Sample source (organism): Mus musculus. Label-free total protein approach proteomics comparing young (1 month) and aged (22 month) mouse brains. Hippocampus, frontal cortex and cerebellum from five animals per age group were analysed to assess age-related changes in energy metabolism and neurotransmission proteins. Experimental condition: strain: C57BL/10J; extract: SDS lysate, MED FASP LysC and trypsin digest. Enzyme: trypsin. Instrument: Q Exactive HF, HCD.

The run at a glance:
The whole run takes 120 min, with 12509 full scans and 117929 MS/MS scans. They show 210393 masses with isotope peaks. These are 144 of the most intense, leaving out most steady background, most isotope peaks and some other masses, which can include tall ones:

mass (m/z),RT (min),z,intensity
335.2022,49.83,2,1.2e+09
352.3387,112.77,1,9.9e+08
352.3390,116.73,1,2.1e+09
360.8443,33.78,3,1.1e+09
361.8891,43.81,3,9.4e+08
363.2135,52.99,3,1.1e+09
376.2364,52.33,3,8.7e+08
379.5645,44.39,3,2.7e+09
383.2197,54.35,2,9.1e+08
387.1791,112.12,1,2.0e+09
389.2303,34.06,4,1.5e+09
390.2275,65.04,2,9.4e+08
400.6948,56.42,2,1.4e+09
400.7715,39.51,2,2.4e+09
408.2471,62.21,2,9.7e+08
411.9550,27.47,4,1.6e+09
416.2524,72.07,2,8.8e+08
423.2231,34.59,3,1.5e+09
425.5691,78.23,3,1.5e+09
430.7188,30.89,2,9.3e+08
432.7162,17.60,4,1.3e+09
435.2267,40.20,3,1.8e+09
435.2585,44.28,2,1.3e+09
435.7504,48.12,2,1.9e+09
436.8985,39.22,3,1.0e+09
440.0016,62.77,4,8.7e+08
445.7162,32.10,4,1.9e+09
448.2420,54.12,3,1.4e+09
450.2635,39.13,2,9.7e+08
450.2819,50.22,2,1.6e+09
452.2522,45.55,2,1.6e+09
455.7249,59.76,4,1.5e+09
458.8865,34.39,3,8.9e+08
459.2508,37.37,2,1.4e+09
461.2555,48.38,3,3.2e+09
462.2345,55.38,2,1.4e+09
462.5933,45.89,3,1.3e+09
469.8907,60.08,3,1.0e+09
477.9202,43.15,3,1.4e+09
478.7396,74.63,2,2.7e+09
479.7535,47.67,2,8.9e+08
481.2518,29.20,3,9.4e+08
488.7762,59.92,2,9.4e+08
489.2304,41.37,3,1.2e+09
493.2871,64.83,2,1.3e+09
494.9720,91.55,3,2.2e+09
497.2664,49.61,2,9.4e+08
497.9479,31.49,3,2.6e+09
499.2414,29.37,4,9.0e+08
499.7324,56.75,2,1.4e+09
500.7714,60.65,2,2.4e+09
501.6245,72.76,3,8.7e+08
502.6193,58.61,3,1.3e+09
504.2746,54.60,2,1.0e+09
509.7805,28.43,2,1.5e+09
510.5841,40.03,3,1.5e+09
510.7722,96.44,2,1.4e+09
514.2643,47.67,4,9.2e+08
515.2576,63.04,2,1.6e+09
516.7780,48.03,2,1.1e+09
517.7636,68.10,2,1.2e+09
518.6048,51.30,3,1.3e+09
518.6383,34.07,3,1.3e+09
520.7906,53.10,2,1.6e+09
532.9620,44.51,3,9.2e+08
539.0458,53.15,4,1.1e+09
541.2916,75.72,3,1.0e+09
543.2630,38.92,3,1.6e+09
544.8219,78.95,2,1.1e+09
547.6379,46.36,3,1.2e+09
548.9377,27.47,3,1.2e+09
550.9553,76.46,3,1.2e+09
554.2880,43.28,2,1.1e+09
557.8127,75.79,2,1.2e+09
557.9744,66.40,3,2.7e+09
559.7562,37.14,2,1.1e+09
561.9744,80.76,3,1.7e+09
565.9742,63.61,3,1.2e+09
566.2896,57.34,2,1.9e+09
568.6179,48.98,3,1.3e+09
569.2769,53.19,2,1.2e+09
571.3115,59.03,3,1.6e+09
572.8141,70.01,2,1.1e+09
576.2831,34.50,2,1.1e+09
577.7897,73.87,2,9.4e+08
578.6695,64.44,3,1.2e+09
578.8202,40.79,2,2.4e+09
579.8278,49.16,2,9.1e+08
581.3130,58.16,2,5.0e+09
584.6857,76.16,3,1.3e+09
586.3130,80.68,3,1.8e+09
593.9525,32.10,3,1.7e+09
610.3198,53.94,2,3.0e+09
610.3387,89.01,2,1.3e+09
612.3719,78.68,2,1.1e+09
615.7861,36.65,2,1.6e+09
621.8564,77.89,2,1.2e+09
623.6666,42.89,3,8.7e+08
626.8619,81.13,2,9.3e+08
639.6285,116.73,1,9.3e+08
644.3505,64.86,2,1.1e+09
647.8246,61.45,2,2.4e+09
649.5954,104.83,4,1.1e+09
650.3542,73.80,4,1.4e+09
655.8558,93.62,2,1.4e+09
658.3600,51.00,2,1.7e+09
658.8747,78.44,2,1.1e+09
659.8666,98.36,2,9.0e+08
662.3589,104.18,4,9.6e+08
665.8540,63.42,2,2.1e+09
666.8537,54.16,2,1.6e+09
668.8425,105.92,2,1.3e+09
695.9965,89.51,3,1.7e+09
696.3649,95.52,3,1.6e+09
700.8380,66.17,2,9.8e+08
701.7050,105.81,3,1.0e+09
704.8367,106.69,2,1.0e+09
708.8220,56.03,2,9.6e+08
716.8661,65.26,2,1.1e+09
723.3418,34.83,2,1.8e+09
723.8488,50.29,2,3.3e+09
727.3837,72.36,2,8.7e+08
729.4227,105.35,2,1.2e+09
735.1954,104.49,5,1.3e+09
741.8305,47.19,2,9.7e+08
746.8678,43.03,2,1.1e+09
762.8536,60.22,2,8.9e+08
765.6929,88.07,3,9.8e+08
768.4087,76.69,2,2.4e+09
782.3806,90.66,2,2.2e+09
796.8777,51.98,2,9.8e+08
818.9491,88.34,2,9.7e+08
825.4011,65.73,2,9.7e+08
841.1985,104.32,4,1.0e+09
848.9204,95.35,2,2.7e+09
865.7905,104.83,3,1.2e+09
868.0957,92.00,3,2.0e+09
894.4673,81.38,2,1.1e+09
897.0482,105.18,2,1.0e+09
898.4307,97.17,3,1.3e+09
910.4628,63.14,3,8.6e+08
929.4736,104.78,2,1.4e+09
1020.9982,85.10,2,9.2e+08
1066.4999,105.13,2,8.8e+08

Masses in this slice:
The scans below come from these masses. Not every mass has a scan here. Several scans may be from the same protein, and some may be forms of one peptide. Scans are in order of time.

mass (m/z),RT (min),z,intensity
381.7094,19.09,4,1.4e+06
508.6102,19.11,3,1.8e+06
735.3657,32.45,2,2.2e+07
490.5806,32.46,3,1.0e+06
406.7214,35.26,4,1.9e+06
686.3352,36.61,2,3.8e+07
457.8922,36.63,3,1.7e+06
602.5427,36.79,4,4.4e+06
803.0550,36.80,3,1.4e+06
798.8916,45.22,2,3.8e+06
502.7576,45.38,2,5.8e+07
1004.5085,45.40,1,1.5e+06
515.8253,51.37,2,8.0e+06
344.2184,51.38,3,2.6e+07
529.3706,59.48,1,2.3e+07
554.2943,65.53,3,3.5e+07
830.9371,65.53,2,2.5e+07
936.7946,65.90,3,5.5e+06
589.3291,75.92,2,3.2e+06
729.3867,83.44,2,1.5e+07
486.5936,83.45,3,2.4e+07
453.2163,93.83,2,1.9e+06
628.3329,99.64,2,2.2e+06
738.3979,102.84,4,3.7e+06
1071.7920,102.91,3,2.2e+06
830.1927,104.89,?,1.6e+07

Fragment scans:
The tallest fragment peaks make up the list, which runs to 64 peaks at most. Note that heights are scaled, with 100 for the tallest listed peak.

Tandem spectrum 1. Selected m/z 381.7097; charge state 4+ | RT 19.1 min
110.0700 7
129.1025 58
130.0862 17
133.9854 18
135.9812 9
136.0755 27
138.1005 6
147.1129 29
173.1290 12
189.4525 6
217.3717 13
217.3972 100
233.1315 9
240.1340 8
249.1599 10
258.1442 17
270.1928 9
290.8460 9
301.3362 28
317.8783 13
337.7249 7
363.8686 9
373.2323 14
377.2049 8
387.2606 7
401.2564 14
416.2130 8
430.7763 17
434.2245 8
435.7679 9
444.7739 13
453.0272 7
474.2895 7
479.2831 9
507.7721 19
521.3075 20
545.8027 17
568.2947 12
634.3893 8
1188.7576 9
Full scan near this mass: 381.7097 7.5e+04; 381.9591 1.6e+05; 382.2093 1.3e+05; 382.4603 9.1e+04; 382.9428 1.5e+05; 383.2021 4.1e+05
Likeliest peptide: IIRRYVSSDGTEK, probability 99%
From: Ankyrin-2 (Ank2, Q8C8R3)
Peak identities: 129.1025 y1-H2O, 130.0862 y1-NH3, 136.0755 immonium Y, 147.1129 y1, 258.1442 y2-H2O, 270.1928 b4²⁺, 377.2049 y3, 401.2564 b6²⁺, 416.2130 y4-H2O, 434.2245 y4, 435.7679 b7-H2O²⁺, 444.7739 b7²⁺, 479.2831 b8-H2O²⁺, 545.8027 b9²⁺

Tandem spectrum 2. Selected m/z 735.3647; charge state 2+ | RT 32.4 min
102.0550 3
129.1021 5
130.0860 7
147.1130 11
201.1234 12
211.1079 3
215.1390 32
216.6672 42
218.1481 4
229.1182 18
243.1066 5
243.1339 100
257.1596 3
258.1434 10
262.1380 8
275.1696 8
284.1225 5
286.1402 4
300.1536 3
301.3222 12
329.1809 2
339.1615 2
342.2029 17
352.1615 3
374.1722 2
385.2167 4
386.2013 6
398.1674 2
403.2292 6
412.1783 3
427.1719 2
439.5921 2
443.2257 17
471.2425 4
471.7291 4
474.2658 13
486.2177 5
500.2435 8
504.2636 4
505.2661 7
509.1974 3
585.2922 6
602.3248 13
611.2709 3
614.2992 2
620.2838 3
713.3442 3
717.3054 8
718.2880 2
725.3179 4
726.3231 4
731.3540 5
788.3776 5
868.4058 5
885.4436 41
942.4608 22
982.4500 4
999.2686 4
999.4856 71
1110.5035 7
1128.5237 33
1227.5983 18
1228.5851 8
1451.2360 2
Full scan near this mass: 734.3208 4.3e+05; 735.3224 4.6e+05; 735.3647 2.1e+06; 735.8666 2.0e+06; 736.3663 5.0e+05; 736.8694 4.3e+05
Likeliest peptide: LEVEGGPGEQAQQK, probability 99%
From: Transcription elongation factor A protein-like 5 (Tceal5, Q8CCT4)
Peak identities: 102.0550 immonium E, 129.1021 y1-H2O, 130.0860 y1-NH3, 147.1130 y1, 201.1234 internal-EV-CO, 211.1079 internal-EV-H2O, 215.1390 a2, 229.1182 internal-EV, 243.1339 b2, 257.1596 y2-H2O, 258.1434 y2-NH3, 275.1696 y2, 284.1225 internal-PGE, 286.1402 internal-VEG, 342.2029 b3, 385.2167 y3-H2O, 386.2013 y3-NH3, 403.2292 y3, 443.2257 y8²⁺, 471.2425 b4, 471.7291 y9²⁺, 474.2658 y4, 500.2435 y10²⁺, 585.2922 b6, 602.3248 y5, 614.2992 y12²⁺, 713.3442 y6-H2O, 731.3540 y6, 788.3776 y7, 868.4058 b9, 885.4436 y8, 942.4608 y9, 982.4500 y10-NH3, 999.4856 y10, 1110.5035 y11-H2O, 1128.5237 y11, 1227.5983 y12

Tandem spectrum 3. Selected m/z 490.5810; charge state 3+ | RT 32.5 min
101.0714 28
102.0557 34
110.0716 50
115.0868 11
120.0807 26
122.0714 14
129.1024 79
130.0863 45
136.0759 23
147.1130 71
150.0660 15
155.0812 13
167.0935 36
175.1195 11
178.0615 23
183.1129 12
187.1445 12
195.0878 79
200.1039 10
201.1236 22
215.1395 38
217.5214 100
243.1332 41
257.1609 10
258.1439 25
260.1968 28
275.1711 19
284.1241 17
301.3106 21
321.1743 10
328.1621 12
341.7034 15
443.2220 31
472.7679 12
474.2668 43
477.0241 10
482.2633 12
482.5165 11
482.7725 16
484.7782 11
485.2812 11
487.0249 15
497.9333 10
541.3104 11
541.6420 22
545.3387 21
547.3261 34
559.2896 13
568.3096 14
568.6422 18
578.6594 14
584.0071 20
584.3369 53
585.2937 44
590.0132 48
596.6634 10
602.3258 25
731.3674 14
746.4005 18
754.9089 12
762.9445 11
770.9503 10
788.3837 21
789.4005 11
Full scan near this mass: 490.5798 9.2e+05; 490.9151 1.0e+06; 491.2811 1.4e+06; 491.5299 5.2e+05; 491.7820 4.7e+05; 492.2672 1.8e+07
The same neutral mass as scan 2, in a different charge state and at about the same time. Recurring here: scan 2's b6, y1, y2, y4, y5, y6, y7 and y8²⁺.
Likeliest peptide: LEVEGGPGEQAQQK, probability 99%
From: Transcription elongation factor A protein-like 5 (Tceal5, Q8CCT4)
Peak identities: 101.0714 immonium Q, 102.0557 immonium E, 129.1024 y1-H2O, 130.0863 y1-NH3, 147.1130 y1, 215.1395 a2, 243.1332 b2, 257.1609 y2-H2O, 258.1439 y2-NH3, 275.1711 y2, 284.1241 internal-PGE, 328.1621 internal-QAQ, 443.2220 y8²⁺, 474.2668 y4, 585.2937 b6, 602.3258 y5, 731.3674 y6, 788.3837 y7

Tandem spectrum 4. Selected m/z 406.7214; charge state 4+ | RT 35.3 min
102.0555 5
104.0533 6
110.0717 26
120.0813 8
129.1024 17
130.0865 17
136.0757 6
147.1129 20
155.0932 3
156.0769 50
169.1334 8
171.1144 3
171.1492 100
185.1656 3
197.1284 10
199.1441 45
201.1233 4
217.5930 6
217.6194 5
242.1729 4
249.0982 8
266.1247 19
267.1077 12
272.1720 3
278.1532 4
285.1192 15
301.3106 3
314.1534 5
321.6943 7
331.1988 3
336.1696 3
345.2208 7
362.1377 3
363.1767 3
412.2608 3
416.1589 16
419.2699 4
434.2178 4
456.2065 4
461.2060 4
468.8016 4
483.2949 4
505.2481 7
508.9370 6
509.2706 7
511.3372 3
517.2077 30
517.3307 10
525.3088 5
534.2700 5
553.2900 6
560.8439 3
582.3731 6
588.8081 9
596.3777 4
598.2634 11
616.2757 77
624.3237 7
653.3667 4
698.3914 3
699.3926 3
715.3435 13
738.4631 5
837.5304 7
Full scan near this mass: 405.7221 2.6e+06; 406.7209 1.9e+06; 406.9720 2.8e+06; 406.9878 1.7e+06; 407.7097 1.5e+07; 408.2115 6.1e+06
Likeliest peptide: VIRAAALEEHNAAMK, probability 90%
From: Hamartin (Tsc1, Q9EP53)
Peak identities: 102.0555 immonium E, 104.0533 immonium M, 110.0717 immonium H, 129.1024 y1-H2O, 130.0865 y1-NH3, 147.1129 y1, 185.1656 a2, 278.1532 y2, 336.1696 y6²⁺, 456.2065 y8-H2O²⁺, 508.9370 y14³⁺, 509.2706 y14³⁺ iso1, 511.3372 b5, 534.2700 y5, 582.3731 b6

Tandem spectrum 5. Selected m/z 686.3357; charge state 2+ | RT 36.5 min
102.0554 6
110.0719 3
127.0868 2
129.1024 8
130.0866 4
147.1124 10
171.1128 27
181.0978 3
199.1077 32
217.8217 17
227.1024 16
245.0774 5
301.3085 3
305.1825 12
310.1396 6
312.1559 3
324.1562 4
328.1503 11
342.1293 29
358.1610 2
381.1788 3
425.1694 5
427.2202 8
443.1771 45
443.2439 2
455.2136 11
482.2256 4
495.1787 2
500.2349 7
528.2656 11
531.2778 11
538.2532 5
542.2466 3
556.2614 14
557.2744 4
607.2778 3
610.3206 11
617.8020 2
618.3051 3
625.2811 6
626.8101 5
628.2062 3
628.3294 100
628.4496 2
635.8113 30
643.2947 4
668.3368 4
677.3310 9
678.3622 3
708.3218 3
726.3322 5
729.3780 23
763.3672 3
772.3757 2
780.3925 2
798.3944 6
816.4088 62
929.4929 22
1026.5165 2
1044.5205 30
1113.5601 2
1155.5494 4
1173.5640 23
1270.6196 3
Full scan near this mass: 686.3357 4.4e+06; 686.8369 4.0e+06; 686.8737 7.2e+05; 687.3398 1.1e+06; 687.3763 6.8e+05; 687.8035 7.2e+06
Likeliest peptide: TPEDISTPPEGTK, probability 99%
From: Ankyrin-2 (Ank2, Q8C8R3)
Peak identities: 102.0554 immonium E, 129.1024 y1-H2O, 130.0866 y1-NH3, 147.1124 y1, 171.1128 a2, 181.0978 b2-H2O, 199.1077 b2, 227.1024 internal-PE, 245.0774 internal-ED, 305.1825 y3, 310.1396 b3-H2O, 324.1562 internal-PPE, 328.1503 b3, 342.1293 internal-PED, 358.1610 internal-EDI, 381.1788 internal-PPEG, 425.1694 b4-H2O, 443.1771 b4, 455.2136 internal-PEDI, 482.2256 internal-PPEGT, 528.2656 a5, 531.2778 y5, 538.2532 b5-H2O, 542.2466 internal-PEDIS, 556.2614 b5, 610.3206 y6-H2O, 625.2811 b6-H2O, 626.8101 y12-H2O²⁺, 628.3294 y6, 635.8113 y12²⁺, 643.2947 b6, 677.3310 p-H2O²⁺, 726.3322 b7-H2O, 729.3780 y7, 798.3944 y8-H2O, 816.4088 y8, 929.4929 y9, 1026.5165 y10-H2O, 1044.5205 y10, 1155.5494 y11-H2O, 1173.5640 y11, 1270.6196 y12

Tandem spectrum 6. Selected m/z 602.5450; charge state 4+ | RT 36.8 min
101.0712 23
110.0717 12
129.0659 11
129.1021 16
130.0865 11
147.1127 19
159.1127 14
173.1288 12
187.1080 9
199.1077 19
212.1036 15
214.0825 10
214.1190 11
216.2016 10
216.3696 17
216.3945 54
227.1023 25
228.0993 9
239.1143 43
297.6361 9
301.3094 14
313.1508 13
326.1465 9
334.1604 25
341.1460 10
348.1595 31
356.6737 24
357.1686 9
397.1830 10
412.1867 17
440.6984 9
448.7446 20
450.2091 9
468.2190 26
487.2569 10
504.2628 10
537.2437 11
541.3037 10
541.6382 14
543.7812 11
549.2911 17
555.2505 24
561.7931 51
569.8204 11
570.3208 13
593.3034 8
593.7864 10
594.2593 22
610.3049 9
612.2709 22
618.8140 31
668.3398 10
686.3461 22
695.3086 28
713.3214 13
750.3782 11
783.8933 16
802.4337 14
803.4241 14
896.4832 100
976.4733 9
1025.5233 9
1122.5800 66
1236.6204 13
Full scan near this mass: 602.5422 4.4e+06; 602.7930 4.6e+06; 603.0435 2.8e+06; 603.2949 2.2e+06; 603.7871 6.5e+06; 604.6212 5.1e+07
Likeliest peptide: THSAASGTQGSSVNPEPLHSSLDK, probability 99%
From: Hamartin (Tsc1, Q9EP53)
Peak identities: 101.0712 immonium Q, 110.0717 immonium H, 129.1021 y1-H2O, 130.0865 y1-NH3, 147.1127 y1, 159.1127 internal-SV-CO, 187.1080 internal-SV, 199.1077 internal-PE-CO, 212.1036 internal-NP, 214.1190 internal-VN, 227.1023 internal-PE, 239.1143 b2, 297.6361 b7-H2O²⁺, 326.1465 b3, 341.1460 internal-NPE, 348.1595 b8-H2O²⁺, 357.1686 b8²⁺, 397.1830 b4, 412.1867 b9-H2O²⁺, 440.6984 b10-H2O²⁺, 448.7446 y8²⁺, 450.2091 b5-H2O, 468.2190 b5, 504.2628 y9-H2O²⁺, 537.2437 b6-H2O, 549.2911 y5, 555.2505 b6, 561.7931 y10²⁺, 594.2593 b7-H2O, 610.3049 y11-NH3²⁺, 612.2709 b7, 618.8140 y11²⁺, 686.3461 y6, 695.3086 b8-H2O, 713.3214 b8, 783.8933 y15²⁺, 896.4832 y8, 1025.5233 y9, 1122.5800 y10, 1236.6204 y11

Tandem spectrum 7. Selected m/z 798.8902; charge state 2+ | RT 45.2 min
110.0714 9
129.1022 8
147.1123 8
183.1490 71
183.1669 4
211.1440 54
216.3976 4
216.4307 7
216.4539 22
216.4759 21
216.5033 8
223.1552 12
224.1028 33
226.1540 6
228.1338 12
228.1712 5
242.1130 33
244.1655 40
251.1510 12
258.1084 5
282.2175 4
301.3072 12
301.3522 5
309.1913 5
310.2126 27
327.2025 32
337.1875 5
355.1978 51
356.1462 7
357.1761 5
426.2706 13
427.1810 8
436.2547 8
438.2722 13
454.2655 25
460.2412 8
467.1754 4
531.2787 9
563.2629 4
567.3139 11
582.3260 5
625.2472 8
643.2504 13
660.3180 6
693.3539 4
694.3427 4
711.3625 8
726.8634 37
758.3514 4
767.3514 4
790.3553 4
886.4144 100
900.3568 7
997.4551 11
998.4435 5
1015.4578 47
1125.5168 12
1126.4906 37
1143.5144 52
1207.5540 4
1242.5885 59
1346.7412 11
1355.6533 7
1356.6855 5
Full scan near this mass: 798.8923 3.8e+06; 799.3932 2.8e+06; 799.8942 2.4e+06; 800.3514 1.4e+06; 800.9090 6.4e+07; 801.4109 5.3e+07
Likeliest peptide: GSPIVQEPEEASEPK, probability 99%
From: Ankyrin-2 (Ank2, Q8C8R3)
Peak identities: 129.1022 y1-H2O, 147.1123 y1, 183.1490 internal-PI-CO, 211.1440 internal-PI, 224.1028 b3-H2O, 226.1540 y2-H2O, 228.1338 internal-VQ, 242.1130 b3, 244.1655 y2, 258.1084 internal-QE, 310.2126 internal-PIV, 327.2025 a4, 337.1875 b4-H2O, 355.1978 b4, 356.1462 internal-EPE, 357.1761 internal-VQE, 426.2706 a5, 427.1810 internal-PEEA, 436.2547 b5-H2O, 438.2722 internal-PIVQ, 454.2655 b5, 460.2412 y4, 531.2787 y5, 563.2629 y10-H2O²⁺, 567.3139 internal-PIVQE, 582.3260 b6, 660.3180 y6, 693.3539 b7-H2O, 694.3427 b7-NH3, 711.3625 b7, 726.8634 y13²⁺, 886.4144 y8, 997.4551 y9-H2O, 1015.4578 y9, 1125.5168 y10-H2O, 1126.4906 y10-NH3, 1143.5144 y10, 1207.5540 b12-NH3, 1242.5885 y11, 1355.6533 y12

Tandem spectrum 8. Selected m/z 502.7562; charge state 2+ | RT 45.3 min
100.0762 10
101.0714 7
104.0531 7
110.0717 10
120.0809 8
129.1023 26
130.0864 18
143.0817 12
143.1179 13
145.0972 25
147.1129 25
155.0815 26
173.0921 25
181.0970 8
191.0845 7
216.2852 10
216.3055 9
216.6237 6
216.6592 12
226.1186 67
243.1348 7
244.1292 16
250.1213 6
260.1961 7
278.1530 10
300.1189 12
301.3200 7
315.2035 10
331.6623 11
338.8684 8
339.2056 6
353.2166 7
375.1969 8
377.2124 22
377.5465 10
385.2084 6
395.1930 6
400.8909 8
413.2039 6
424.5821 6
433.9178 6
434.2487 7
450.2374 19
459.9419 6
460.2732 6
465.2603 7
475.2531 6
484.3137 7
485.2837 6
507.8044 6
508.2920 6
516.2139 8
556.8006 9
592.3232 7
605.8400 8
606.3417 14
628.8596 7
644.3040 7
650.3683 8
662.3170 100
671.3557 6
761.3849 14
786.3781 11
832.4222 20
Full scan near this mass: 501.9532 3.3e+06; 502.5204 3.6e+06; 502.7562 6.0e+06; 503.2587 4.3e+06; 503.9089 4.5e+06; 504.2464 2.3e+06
Likeliest peptide: ATAVPDSLCK, probability 99%
From: Ankyrin-2 (Ank2, Q8C8R3)
Peak identities: 129.1023 y1-H2O, 130.0864 y1-NH3, 145.0972 a2, 147.1129 y1, 155.0815 b2-H2O, 173.0921 b2, 226.1186 b3-H2O, 244.1292 b3, 250.1213 y2, 300.1189 internal-PDS, 331.6623 y6²⁺, 413.2039 internal-PDSL, 450.2374 y4, 516.2139 internal-PDSLC, 644.3040 y6-H2O, 662.3170 y6, 761.3849 y7, 832.4222 y8

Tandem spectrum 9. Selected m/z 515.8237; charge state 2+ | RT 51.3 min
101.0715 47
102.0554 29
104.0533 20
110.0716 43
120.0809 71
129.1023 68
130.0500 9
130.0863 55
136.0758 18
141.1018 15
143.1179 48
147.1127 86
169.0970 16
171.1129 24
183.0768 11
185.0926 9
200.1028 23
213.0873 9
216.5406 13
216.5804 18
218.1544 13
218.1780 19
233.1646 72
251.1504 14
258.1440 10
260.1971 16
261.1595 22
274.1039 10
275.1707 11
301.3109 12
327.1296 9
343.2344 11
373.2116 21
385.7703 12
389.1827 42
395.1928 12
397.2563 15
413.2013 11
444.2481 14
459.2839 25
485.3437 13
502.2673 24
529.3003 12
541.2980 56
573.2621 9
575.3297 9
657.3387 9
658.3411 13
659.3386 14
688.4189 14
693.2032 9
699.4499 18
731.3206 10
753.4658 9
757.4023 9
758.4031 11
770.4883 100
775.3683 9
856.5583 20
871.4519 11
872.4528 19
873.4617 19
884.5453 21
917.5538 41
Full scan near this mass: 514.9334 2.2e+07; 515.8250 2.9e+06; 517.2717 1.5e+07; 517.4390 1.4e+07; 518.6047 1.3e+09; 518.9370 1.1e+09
Likeliest peptide: LFASRLPVK, probability 99%
From: Ankyrin-2 (Ank2, Q8C8R3)
Peak identities: 120.0809 immonium F, 129.1023 y1-H2O, 130.0863 y1-NH3, 147.1127 y1, 233.1646 a2, 261.1595 b2, 343.2344 y3, 459.2839 y8²⁺, 575.3297 b5, 688.4189 b6, 699.4499 y6, 753.4658 y7-NH3, 770.4883 y7, 917.5538 y8

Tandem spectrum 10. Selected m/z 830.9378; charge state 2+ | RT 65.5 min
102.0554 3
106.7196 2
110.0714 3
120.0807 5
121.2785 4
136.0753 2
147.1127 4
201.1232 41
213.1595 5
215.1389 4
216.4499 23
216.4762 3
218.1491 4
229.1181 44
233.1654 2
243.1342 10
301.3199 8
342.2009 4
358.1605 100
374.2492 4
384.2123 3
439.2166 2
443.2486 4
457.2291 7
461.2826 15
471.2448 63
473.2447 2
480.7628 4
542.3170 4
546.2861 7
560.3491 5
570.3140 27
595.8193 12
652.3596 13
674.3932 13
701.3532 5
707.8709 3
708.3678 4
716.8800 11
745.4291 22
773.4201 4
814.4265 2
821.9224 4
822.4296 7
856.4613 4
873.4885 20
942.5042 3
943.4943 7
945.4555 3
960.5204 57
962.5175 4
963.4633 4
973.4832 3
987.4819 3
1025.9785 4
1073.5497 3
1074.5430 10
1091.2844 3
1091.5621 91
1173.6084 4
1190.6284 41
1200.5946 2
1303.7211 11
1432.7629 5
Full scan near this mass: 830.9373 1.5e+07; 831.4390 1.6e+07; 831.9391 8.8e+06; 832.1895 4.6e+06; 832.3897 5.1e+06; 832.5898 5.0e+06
Likeliest peptide: DIELVMSQANVSRAK, probability 99%
From: Nascent polypeptide-associated complex subunit alpha (Naca, Q60817)
Peak identities: 102.0554 immonium E, 147.1127 y1, 201.1232 a2, 213.1595 internal-LV, 215.1389 internal-IE-CO, 218.1491 y2, 229.1181 b2, 243.1342 internal-IE, 342.2009 internal-ELV, 358.1605 b3, 374.2492 y3, 443.2486 a4, 461.2826 y4, 471.2448 b4, 473.2447 internal-ELVM, 480.7628 y9²⁺, 542.3170 a5, 546.2861 y10²⁺, 560.3491 y5, 570.3140 b5, 595.8193 y11²⁺, 652.3596 y12²⁺, 674.3932 y6, 701.3532 b6, 707.8709 y13-H2O²⁺, 708.3678 y13-NH3²⁺, 716.8800 y13²⁺, 745.4291 y7, 773.4201 y14²⁺, 822.4296 p-NH3²⁺, 856.4613 y8-NH3, 873.4885 y8, 942.5042 y9-H2O, 943.4943 y9-NH3, 960.5204 y9, 987.4819 b9, 1073.5497 y10-H2O, 1074.5430 y10-NH3, 1091.5621 y10, 1173.6084 y11-NH3, 1190.6284 y11, 1200.5946 b11, 1303.7211 y12, 1432.7629 y13

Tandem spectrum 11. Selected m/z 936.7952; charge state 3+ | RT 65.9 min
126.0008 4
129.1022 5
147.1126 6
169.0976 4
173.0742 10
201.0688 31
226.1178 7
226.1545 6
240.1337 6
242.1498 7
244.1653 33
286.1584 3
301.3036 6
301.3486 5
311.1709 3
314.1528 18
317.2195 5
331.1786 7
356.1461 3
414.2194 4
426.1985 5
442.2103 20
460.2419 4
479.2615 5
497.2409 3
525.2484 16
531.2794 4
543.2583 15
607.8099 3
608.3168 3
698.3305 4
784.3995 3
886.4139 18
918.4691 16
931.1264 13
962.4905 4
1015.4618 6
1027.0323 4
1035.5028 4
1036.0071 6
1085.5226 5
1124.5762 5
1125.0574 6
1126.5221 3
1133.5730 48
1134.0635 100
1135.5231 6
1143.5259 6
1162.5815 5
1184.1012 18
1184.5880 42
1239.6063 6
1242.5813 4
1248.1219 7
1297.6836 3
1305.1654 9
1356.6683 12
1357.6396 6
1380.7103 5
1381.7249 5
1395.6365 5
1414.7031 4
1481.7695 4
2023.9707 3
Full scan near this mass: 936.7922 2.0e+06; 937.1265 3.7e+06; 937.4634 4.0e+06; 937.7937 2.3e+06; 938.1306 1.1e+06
Against scan 7, this peptide measures about 1211.60 Da heavier. The peaks in common include that scan's y1, y2, y4, y5, y8, y9, y10 and y11.
Likeliest peptide: PCLQTPVTSERGSPIVQEPEEASEPK, probability 99%
From: Ankyrin-2 (Ank2, Q8C8R3)
Peak identities: 129.1022 y1-H2O, 147.1126 y1, 173.0742 a2, 201.0688 b2, 226.1545 y2-H2O, 242.1498 internal-LQ, 244.1653 y2, 286.1584 a3, 314.1528 b3, 356.1461 internal-EPE, 414.2194 a4, 442.2103 b4, 460.2419 y4, 525.2484 b5-H2O, 531.2794 y5, 543.2583 b5, 886.4139 y8, 931.1264 p-NH3³⁺, 1015.4618 y9, 1035.5028 y19²⁺, 1036.0071 y19²⁺ iso1, 1124.5762 y21-H2O²⁺, 1125.0574 y21-NH3²⁺, 1133.5730 y21²⁺, 1143.5259 y10, 1184.1012 y22²⁺, 1239.6063 y23-NH3²⁺, 1242.5813 y11, 1248.1219 y23²⁺, 1356.6683 b13

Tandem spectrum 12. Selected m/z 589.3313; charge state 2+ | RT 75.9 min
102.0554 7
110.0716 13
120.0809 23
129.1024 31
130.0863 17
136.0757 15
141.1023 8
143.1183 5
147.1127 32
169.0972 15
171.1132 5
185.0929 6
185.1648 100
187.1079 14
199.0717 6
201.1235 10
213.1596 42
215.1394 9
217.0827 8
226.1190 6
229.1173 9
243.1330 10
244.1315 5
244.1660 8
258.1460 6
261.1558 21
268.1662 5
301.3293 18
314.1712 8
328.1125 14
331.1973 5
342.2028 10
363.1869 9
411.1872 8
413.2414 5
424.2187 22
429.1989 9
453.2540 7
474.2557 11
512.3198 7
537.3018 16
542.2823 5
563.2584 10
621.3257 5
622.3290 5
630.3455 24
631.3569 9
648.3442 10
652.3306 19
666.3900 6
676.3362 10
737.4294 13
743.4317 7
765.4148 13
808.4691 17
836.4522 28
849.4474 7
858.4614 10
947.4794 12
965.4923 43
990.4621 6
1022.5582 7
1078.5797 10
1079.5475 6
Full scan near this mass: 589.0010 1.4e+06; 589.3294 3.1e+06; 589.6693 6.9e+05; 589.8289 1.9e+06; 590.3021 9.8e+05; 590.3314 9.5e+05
Likeliest peptide: VLEALDLYNK, probability 90%
From: Signal transducing adapter molecule 2 (Stam2, O88811)
Peak identities: 102.0554 immonium E, 129.1024 y1-H2O, 130.0863 y1-NH3, 136.0757 immonium Y, 147.1127 y1, 185.1648 a2, 201.1235 internal-LD-CO, 213.1596 b2, 215.1394 internal-LE-CO, 229.1173 internal-LD, 243.1330 internal-LE, 244.1315 y2-NH3, 261.1558 y2, 314.1712 internal-LEA, 342.2028 b3, 413.2414 b4, 424.2187 y3, 429.1989 internal-EALD, 537.3018 y4, 652.3306 y5, 765.4148 y6, 836.4522 y7, 947.4794 y8-H2O, 965.4923 y8, 1078.5797 y9

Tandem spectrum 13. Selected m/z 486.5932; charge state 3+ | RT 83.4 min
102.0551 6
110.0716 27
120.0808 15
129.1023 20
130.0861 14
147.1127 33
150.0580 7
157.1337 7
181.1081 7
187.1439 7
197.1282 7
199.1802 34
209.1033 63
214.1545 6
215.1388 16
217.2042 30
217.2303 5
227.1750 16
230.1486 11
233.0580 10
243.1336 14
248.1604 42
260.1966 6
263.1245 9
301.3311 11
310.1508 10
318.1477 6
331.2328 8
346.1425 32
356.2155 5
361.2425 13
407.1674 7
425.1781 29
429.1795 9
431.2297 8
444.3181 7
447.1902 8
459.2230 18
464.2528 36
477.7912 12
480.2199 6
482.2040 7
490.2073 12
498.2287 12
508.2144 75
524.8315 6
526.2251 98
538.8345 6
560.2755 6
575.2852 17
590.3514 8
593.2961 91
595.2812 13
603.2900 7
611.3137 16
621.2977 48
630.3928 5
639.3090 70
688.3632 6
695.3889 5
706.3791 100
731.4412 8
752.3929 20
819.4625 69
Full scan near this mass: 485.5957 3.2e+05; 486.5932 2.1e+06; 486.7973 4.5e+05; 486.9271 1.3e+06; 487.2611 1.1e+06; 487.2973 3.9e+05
Likeliest peptide: HATDTILIECLTK, probability 99%
From: Ankyrin-2 (Ank2, Q8C8R3)
Peak identities: 102.0551 immonium E, 110.0716 immonium H, 129.1023 y1-H2O, 130.0861 y1-NH3, 147.1127 y1, 181.1081 a2, 187.1439 internal-TI-CO, 197.1282 internal-TI-H2O, 199.1802 internal-IL-CO, 209.1033 b2, 215.1388 internal-TI, 227.1750 internal-IL, 230.1486 y2-H2O, 233.0580 internal-EC, 243.1336 internal-IE, 248.1604 y2, 310.1508 b3, 318.1477 internal-CLT, 346.1425 internal-IEC, 356.2155 internal-LIE, 361.2425 y3, 407.1674 b4-H2O, 425.1781 b4, 447.1902 internal-ECLT, 459.2230 internal-LIEC, 464.2528 y4, 498.2287 a5, 508.2144 b5-H2O, 526.2251 b5, 575.2852 y5-H2O, 593.2961 y5, 611.3137 a6, 621.2977 b6-H2O, 639.3090 b6, 688.3632 y6-H2O, 706.3791 y6, 752.3929 b7, 819.4625 y7

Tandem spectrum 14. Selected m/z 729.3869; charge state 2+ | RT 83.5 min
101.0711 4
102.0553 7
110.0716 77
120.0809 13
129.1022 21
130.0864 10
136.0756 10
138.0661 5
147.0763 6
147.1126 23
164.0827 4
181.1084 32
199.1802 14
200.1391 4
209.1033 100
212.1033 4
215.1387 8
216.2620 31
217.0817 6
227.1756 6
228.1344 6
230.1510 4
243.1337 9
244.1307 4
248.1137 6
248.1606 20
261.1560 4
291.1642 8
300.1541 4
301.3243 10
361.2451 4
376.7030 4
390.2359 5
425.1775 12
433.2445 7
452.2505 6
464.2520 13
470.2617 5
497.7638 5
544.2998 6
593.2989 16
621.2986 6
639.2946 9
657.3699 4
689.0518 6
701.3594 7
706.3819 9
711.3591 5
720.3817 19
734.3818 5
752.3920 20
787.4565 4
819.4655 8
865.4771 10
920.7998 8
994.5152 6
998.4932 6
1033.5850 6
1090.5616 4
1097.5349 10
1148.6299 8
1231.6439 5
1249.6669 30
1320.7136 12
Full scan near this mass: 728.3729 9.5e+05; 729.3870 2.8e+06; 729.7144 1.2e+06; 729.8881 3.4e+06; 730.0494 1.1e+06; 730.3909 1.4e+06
Same neutral mass as scan 13, in a different charge state and at about the same time. Recurring here: that scan's b7, y1, y2, y3, y4, y5, y6 and y7.
Likeliest peptide: HATDTILIECLTK, probability 99%
From: Ankyrin-2 (Ank2, Q8C8R3)
Peak identities: 102.0553 immonium E, 110.0716 immonium H, 129.1022 y1-H2O, 130.0864 y1-NH3, 147.1126 y1, 181.1084 a2, 199.1802 internal-IL-CO, 209.1033 b2, 215.1387 internal-TI, 217.0817 internal-TD, 227.1756 internal-IL, 230.1510 y2-H2O, 243.1337 internal-IE, 248.1606 y2, 361.2451 y3, 376.7030 b7²⁺, 425.1775 b4, 433.2445 b8²⁺, 464.2520 y4, 497.7638 b9²⁺, 593.2989 y5, 621.2986 b6-H2O, 706.3819 y6, 720.3817 p-H2O²⁺, 734.3818 b7-H2O, 752.3920 b7, 819.4655 y7, 865.4771 b8, 994.5152 b9, 1033.5850 y9, 1097.5349 b10, 1148.6299 y10, 1231.6439 y11-H2O, 1249.6669 y11, 1320.7136 y12

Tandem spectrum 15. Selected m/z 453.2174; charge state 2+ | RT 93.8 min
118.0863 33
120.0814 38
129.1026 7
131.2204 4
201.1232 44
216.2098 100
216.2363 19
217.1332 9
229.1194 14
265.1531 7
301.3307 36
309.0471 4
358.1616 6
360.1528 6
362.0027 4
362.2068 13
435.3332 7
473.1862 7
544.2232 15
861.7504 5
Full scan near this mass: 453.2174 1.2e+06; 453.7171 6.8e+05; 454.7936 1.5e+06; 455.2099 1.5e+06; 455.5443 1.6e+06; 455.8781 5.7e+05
Likeliest peptide: DLEDAPFV, probability 99%
From: Transcription elongation factor A protein-like 5 (Tceal5, Q8CCT4)
Peak identities: 118.0863 y1, 120.0814 immonium F, 201.1232 a2, 229.1194 b2, 265.1531 y2, 358.1616 b3, 362.2068 y3, 473.1862 b4, 544.2232 b5

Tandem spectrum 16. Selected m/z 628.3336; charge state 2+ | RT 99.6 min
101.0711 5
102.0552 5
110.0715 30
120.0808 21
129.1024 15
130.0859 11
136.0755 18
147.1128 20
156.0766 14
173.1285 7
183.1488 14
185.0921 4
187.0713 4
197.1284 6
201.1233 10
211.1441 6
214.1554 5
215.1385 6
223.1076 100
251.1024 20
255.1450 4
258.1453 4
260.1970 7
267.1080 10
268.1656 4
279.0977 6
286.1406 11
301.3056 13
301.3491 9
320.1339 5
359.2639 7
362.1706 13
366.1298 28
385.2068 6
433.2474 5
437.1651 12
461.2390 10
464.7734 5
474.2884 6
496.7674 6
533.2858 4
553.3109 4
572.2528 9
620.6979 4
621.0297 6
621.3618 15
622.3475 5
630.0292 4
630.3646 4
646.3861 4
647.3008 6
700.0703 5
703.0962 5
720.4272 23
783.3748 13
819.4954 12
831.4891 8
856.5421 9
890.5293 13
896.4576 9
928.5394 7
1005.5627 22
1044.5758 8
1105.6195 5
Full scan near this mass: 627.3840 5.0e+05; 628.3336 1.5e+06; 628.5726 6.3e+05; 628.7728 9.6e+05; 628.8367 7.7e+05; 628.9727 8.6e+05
Likeliest peptide: SYDAVVFDVLK, probability 99%
From: Ras-specific guanine nucleotide-releasing factor RalGPS1 (Ralgps1, A2AR50)
Peak identities: 120.0808 immonium F, 129.1024 y1-H2O, 130.0859 y1-NH3, 136.0755 immonium Y, 147.1128 y1, 187.0713 internal-DA, 223.1076 a2, 251.1024 b2, 260.1970 y2, 279.0977 internal-YD, 286.1406 internal-DAV, 359.2639 y3, 362.1706 internal-VFD, 366.1298 b3, 385.2068 internal-DAVV, 437.1651 b4, 461.2390 internal-VVFD, 474.2884 y4, 621.3618 y5, 720.4272 y6, 819.4954 y7, 890.5293 y8, 1005.5627 y9
Probable co-eluting peptide: HEAPHPPLLLHPVRPPVPLIPSAALLTQK (5+, m/z 628.57): 267.1080 b2, 572.2528 b5, 831.4891 y8, 928.5394 y9, 1105.6195 b10

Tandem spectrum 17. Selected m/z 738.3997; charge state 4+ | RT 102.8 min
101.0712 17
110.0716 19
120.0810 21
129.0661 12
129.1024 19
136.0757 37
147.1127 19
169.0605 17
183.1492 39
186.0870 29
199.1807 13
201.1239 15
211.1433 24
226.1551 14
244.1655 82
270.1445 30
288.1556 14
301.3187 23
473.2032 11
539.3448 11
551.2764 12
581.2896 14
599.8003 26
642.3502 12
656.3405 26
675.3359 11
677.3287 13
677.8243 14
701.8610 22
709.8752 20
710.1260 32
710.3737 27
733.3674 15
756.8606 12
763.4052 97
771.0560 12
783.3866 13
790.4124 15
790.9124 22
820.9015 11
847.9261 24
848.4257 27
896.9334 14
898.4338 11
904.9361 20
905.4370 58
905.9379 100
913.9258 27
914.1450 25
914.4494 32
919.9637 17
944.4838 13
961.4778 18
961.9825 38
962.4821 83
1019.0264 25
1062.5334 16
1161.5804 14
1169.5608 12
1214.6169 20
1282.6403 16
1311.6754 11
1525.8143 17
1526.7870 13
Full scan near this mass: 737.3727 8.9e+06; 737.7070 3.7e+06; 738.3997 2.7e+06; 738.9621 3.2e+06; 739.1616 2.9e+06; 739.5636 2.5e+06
Likeliest peptide: IPPQRGVSFGSGQLPPYDHLFEVALPK via the M+1 peak, probability 60%
From: Hamartin (Tsc1, Q9EP53), if the peptide is right
Peak identities: 101.0712 immonium Q, 110.0716 immonium H, 120.0810 immonium F, 129.1024 y1-H2O, 136.0757 immonium Y, 147.1127 y1, 183.1492 a2, 211.1433 b2, 226.1551 y2-H2O, 244.1655 y2, 473.2032 internal-PPYD, 656.3405 b13²⁺, 709.8752 y26⁴⁺, 710.1260 y26⁴⁺ iso1, 710.3737 y26⁴⁺ iso2, 763.4052 y13²⁺, 1311.6754 b13, 1525.8143 y13

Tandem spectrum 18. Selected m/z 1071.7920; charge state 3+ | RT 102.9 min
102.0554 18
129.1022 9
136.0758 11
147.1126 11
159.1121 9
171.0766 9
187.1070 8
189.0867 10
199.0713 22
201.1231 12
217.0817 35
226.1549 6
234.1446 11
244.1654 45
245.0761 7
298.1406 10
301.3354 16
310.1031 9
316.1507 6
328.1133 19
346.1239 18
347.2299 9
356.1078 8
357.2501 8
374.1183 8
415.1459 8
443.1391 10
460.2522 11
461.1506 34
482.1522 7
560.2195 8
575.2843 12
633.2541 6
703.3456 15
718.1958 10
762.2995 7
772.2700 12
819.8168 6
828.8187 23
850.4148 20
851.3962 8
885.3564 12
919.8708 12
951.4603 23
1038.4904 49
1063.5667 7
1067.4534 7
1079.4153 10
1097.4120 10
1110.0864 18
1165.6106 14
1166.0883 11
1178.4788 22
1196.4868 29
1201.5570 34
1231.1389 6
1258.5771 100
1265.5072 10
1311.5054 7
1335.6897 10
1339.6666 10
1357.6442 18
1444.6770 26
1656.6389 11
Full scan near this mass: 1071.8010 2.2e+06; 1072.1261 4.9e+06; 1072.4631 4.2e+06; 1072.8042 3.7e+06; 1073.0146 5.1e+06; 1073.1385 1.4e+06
Likeliest peptide: ESESSDHPPMVSEEDISVGYSTFQDCLPK, probability 90%
From: Ankyrin-2 (Ank2, Q8C8R3)
Peak identities: 102.0554 a1, 129.1022 y1-H2O, 136.0758 immonium Y, 147.1126 y1, 159.1121 internal-VS-CO, 187.1070 internal-VS, 189.0867 a2, 199.0713 b2-H2O, 201.1231 internal-IS, 217.0817 b2, 226.1549 y2-H2O, 244.1654 y2, 245.0761 internal-ED, 298.1406 internal-VSE-H2O, 316.1507 internal-VSE, 328.1133 b3-H2O, 346.1239 b3, 356.1078 internal-EED-H2O, 357.2501 y3, 374.1183 internal-EED, 415.1459 b4-H2O, 461.1506 internal-SEED, 575.2843 y5, 633.2541 b12-H2O²⁺, 703.3456 y6, 762.2995 b14-H2O²⁺, 772.2700 b7, 819.8168 b15-H2O²⁺, 828.8187 b15²⁺, 850.4148 y7, 885.3564 b16²⁺, 919.8708 b17-H2O²⁺, 951.4603 y8, 1038.4904 y9, 1079.4153 b10-H2O, 1097.4120 b10, 1178.4788 b11-H2O, 1196.4868 b11, 1201.5570 y10, 1258.5771 y11, 1265.5072 b12-H2O, 1357.6442 y12, 1444.6770 y13, 1656.6389 b15

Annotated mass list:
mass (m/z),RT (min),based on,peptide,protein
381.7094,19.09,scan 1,IIRRYVSSDGTEK,Ank2
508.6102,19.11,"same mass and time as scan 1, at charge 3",IIRRYVSSDGTEK,Ank2
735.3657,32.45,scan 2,LEVEGGPGEQAQQK,Tceal5
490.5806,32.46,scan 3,LEVEGGPGEQAQQK,Tceal5
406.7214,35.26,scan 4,VIRAAALEEHNAAMK,Tsc1
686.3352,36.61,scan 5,TPEDISTPPEGTK,Ank2
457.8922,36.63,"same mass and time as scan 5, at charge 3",TPEDISTPPEGTK,Ank2
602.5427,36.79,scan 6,THSAASGTQGSSVNPEPLHSSLDK,Tsc1
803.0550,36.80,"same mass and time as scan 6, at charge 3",THSAASGTQGSSVNPEPLHSSLDK,Tsc1
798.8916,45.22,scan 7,GSPIVQEPEEASEPK,Ank2
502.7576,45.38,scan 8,ATAVPDSLCK,Ank2
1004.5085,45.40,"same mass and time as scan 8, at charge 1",ATAVPDSLCK,Ank2
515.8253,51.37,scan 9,LFASRLPVK,Ank2
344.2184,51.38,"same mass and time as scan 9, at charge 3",LFASRLPVK,Ank2
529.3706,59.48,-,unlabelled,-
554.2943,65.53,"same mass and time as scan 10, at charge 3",DIELVMSQANVSRAK,Naca
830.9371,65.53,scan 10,DIELVMSQANVSRAK,Naca
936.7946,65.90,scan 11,PCLQTPVTSERGSPIVQEPEEASEPK,Ank2
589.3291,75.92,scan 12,VLEALDLYNK,Stam2
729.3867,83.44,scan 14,HATDTILIECLTK,Ank2
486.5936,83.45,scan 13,HATDTILIECLTK,Ank2
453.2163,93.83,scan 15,DLEDAPFV,Tceal5
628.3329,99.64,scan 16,SYDAVVFDVLK,Ralgps1
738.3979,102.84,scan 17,IPPQRGVSFGSGQLPPYDHLFEVALPK via the M+1 peak (uncertain),"Tsc1, if the peptide is right"
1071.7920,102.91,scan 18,ESESSDHPPMVSEEDISVGYSTFQDCLPK,Ank2
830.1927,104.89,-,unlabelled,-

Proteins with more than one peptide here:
- Scans 1, 5, 7, 8, 9, 11, 13, 14 and 18: 8 peptides of Ankyrin-2 (Ank2, Q8C8R3). These scans cover residues 3390-3398, 3580-3592, 3653-3681, 3729-3777 and 3844-3856 of its 3898 residues.
- Scans 2, 3 and 15: 2 peptides of Transcription elongation factor A protein-like 5 (Tceal5, Q8CCT4). These scans cover residues 47-60 and 193-200 of its 200 residues.
- Scans 4 and 6: 2 peptides of Hamartin (Tsc1, Q9EP53). These scans cover residues 516-539 and 720-734 of its 1161 residues. Scan 17 may belong here too.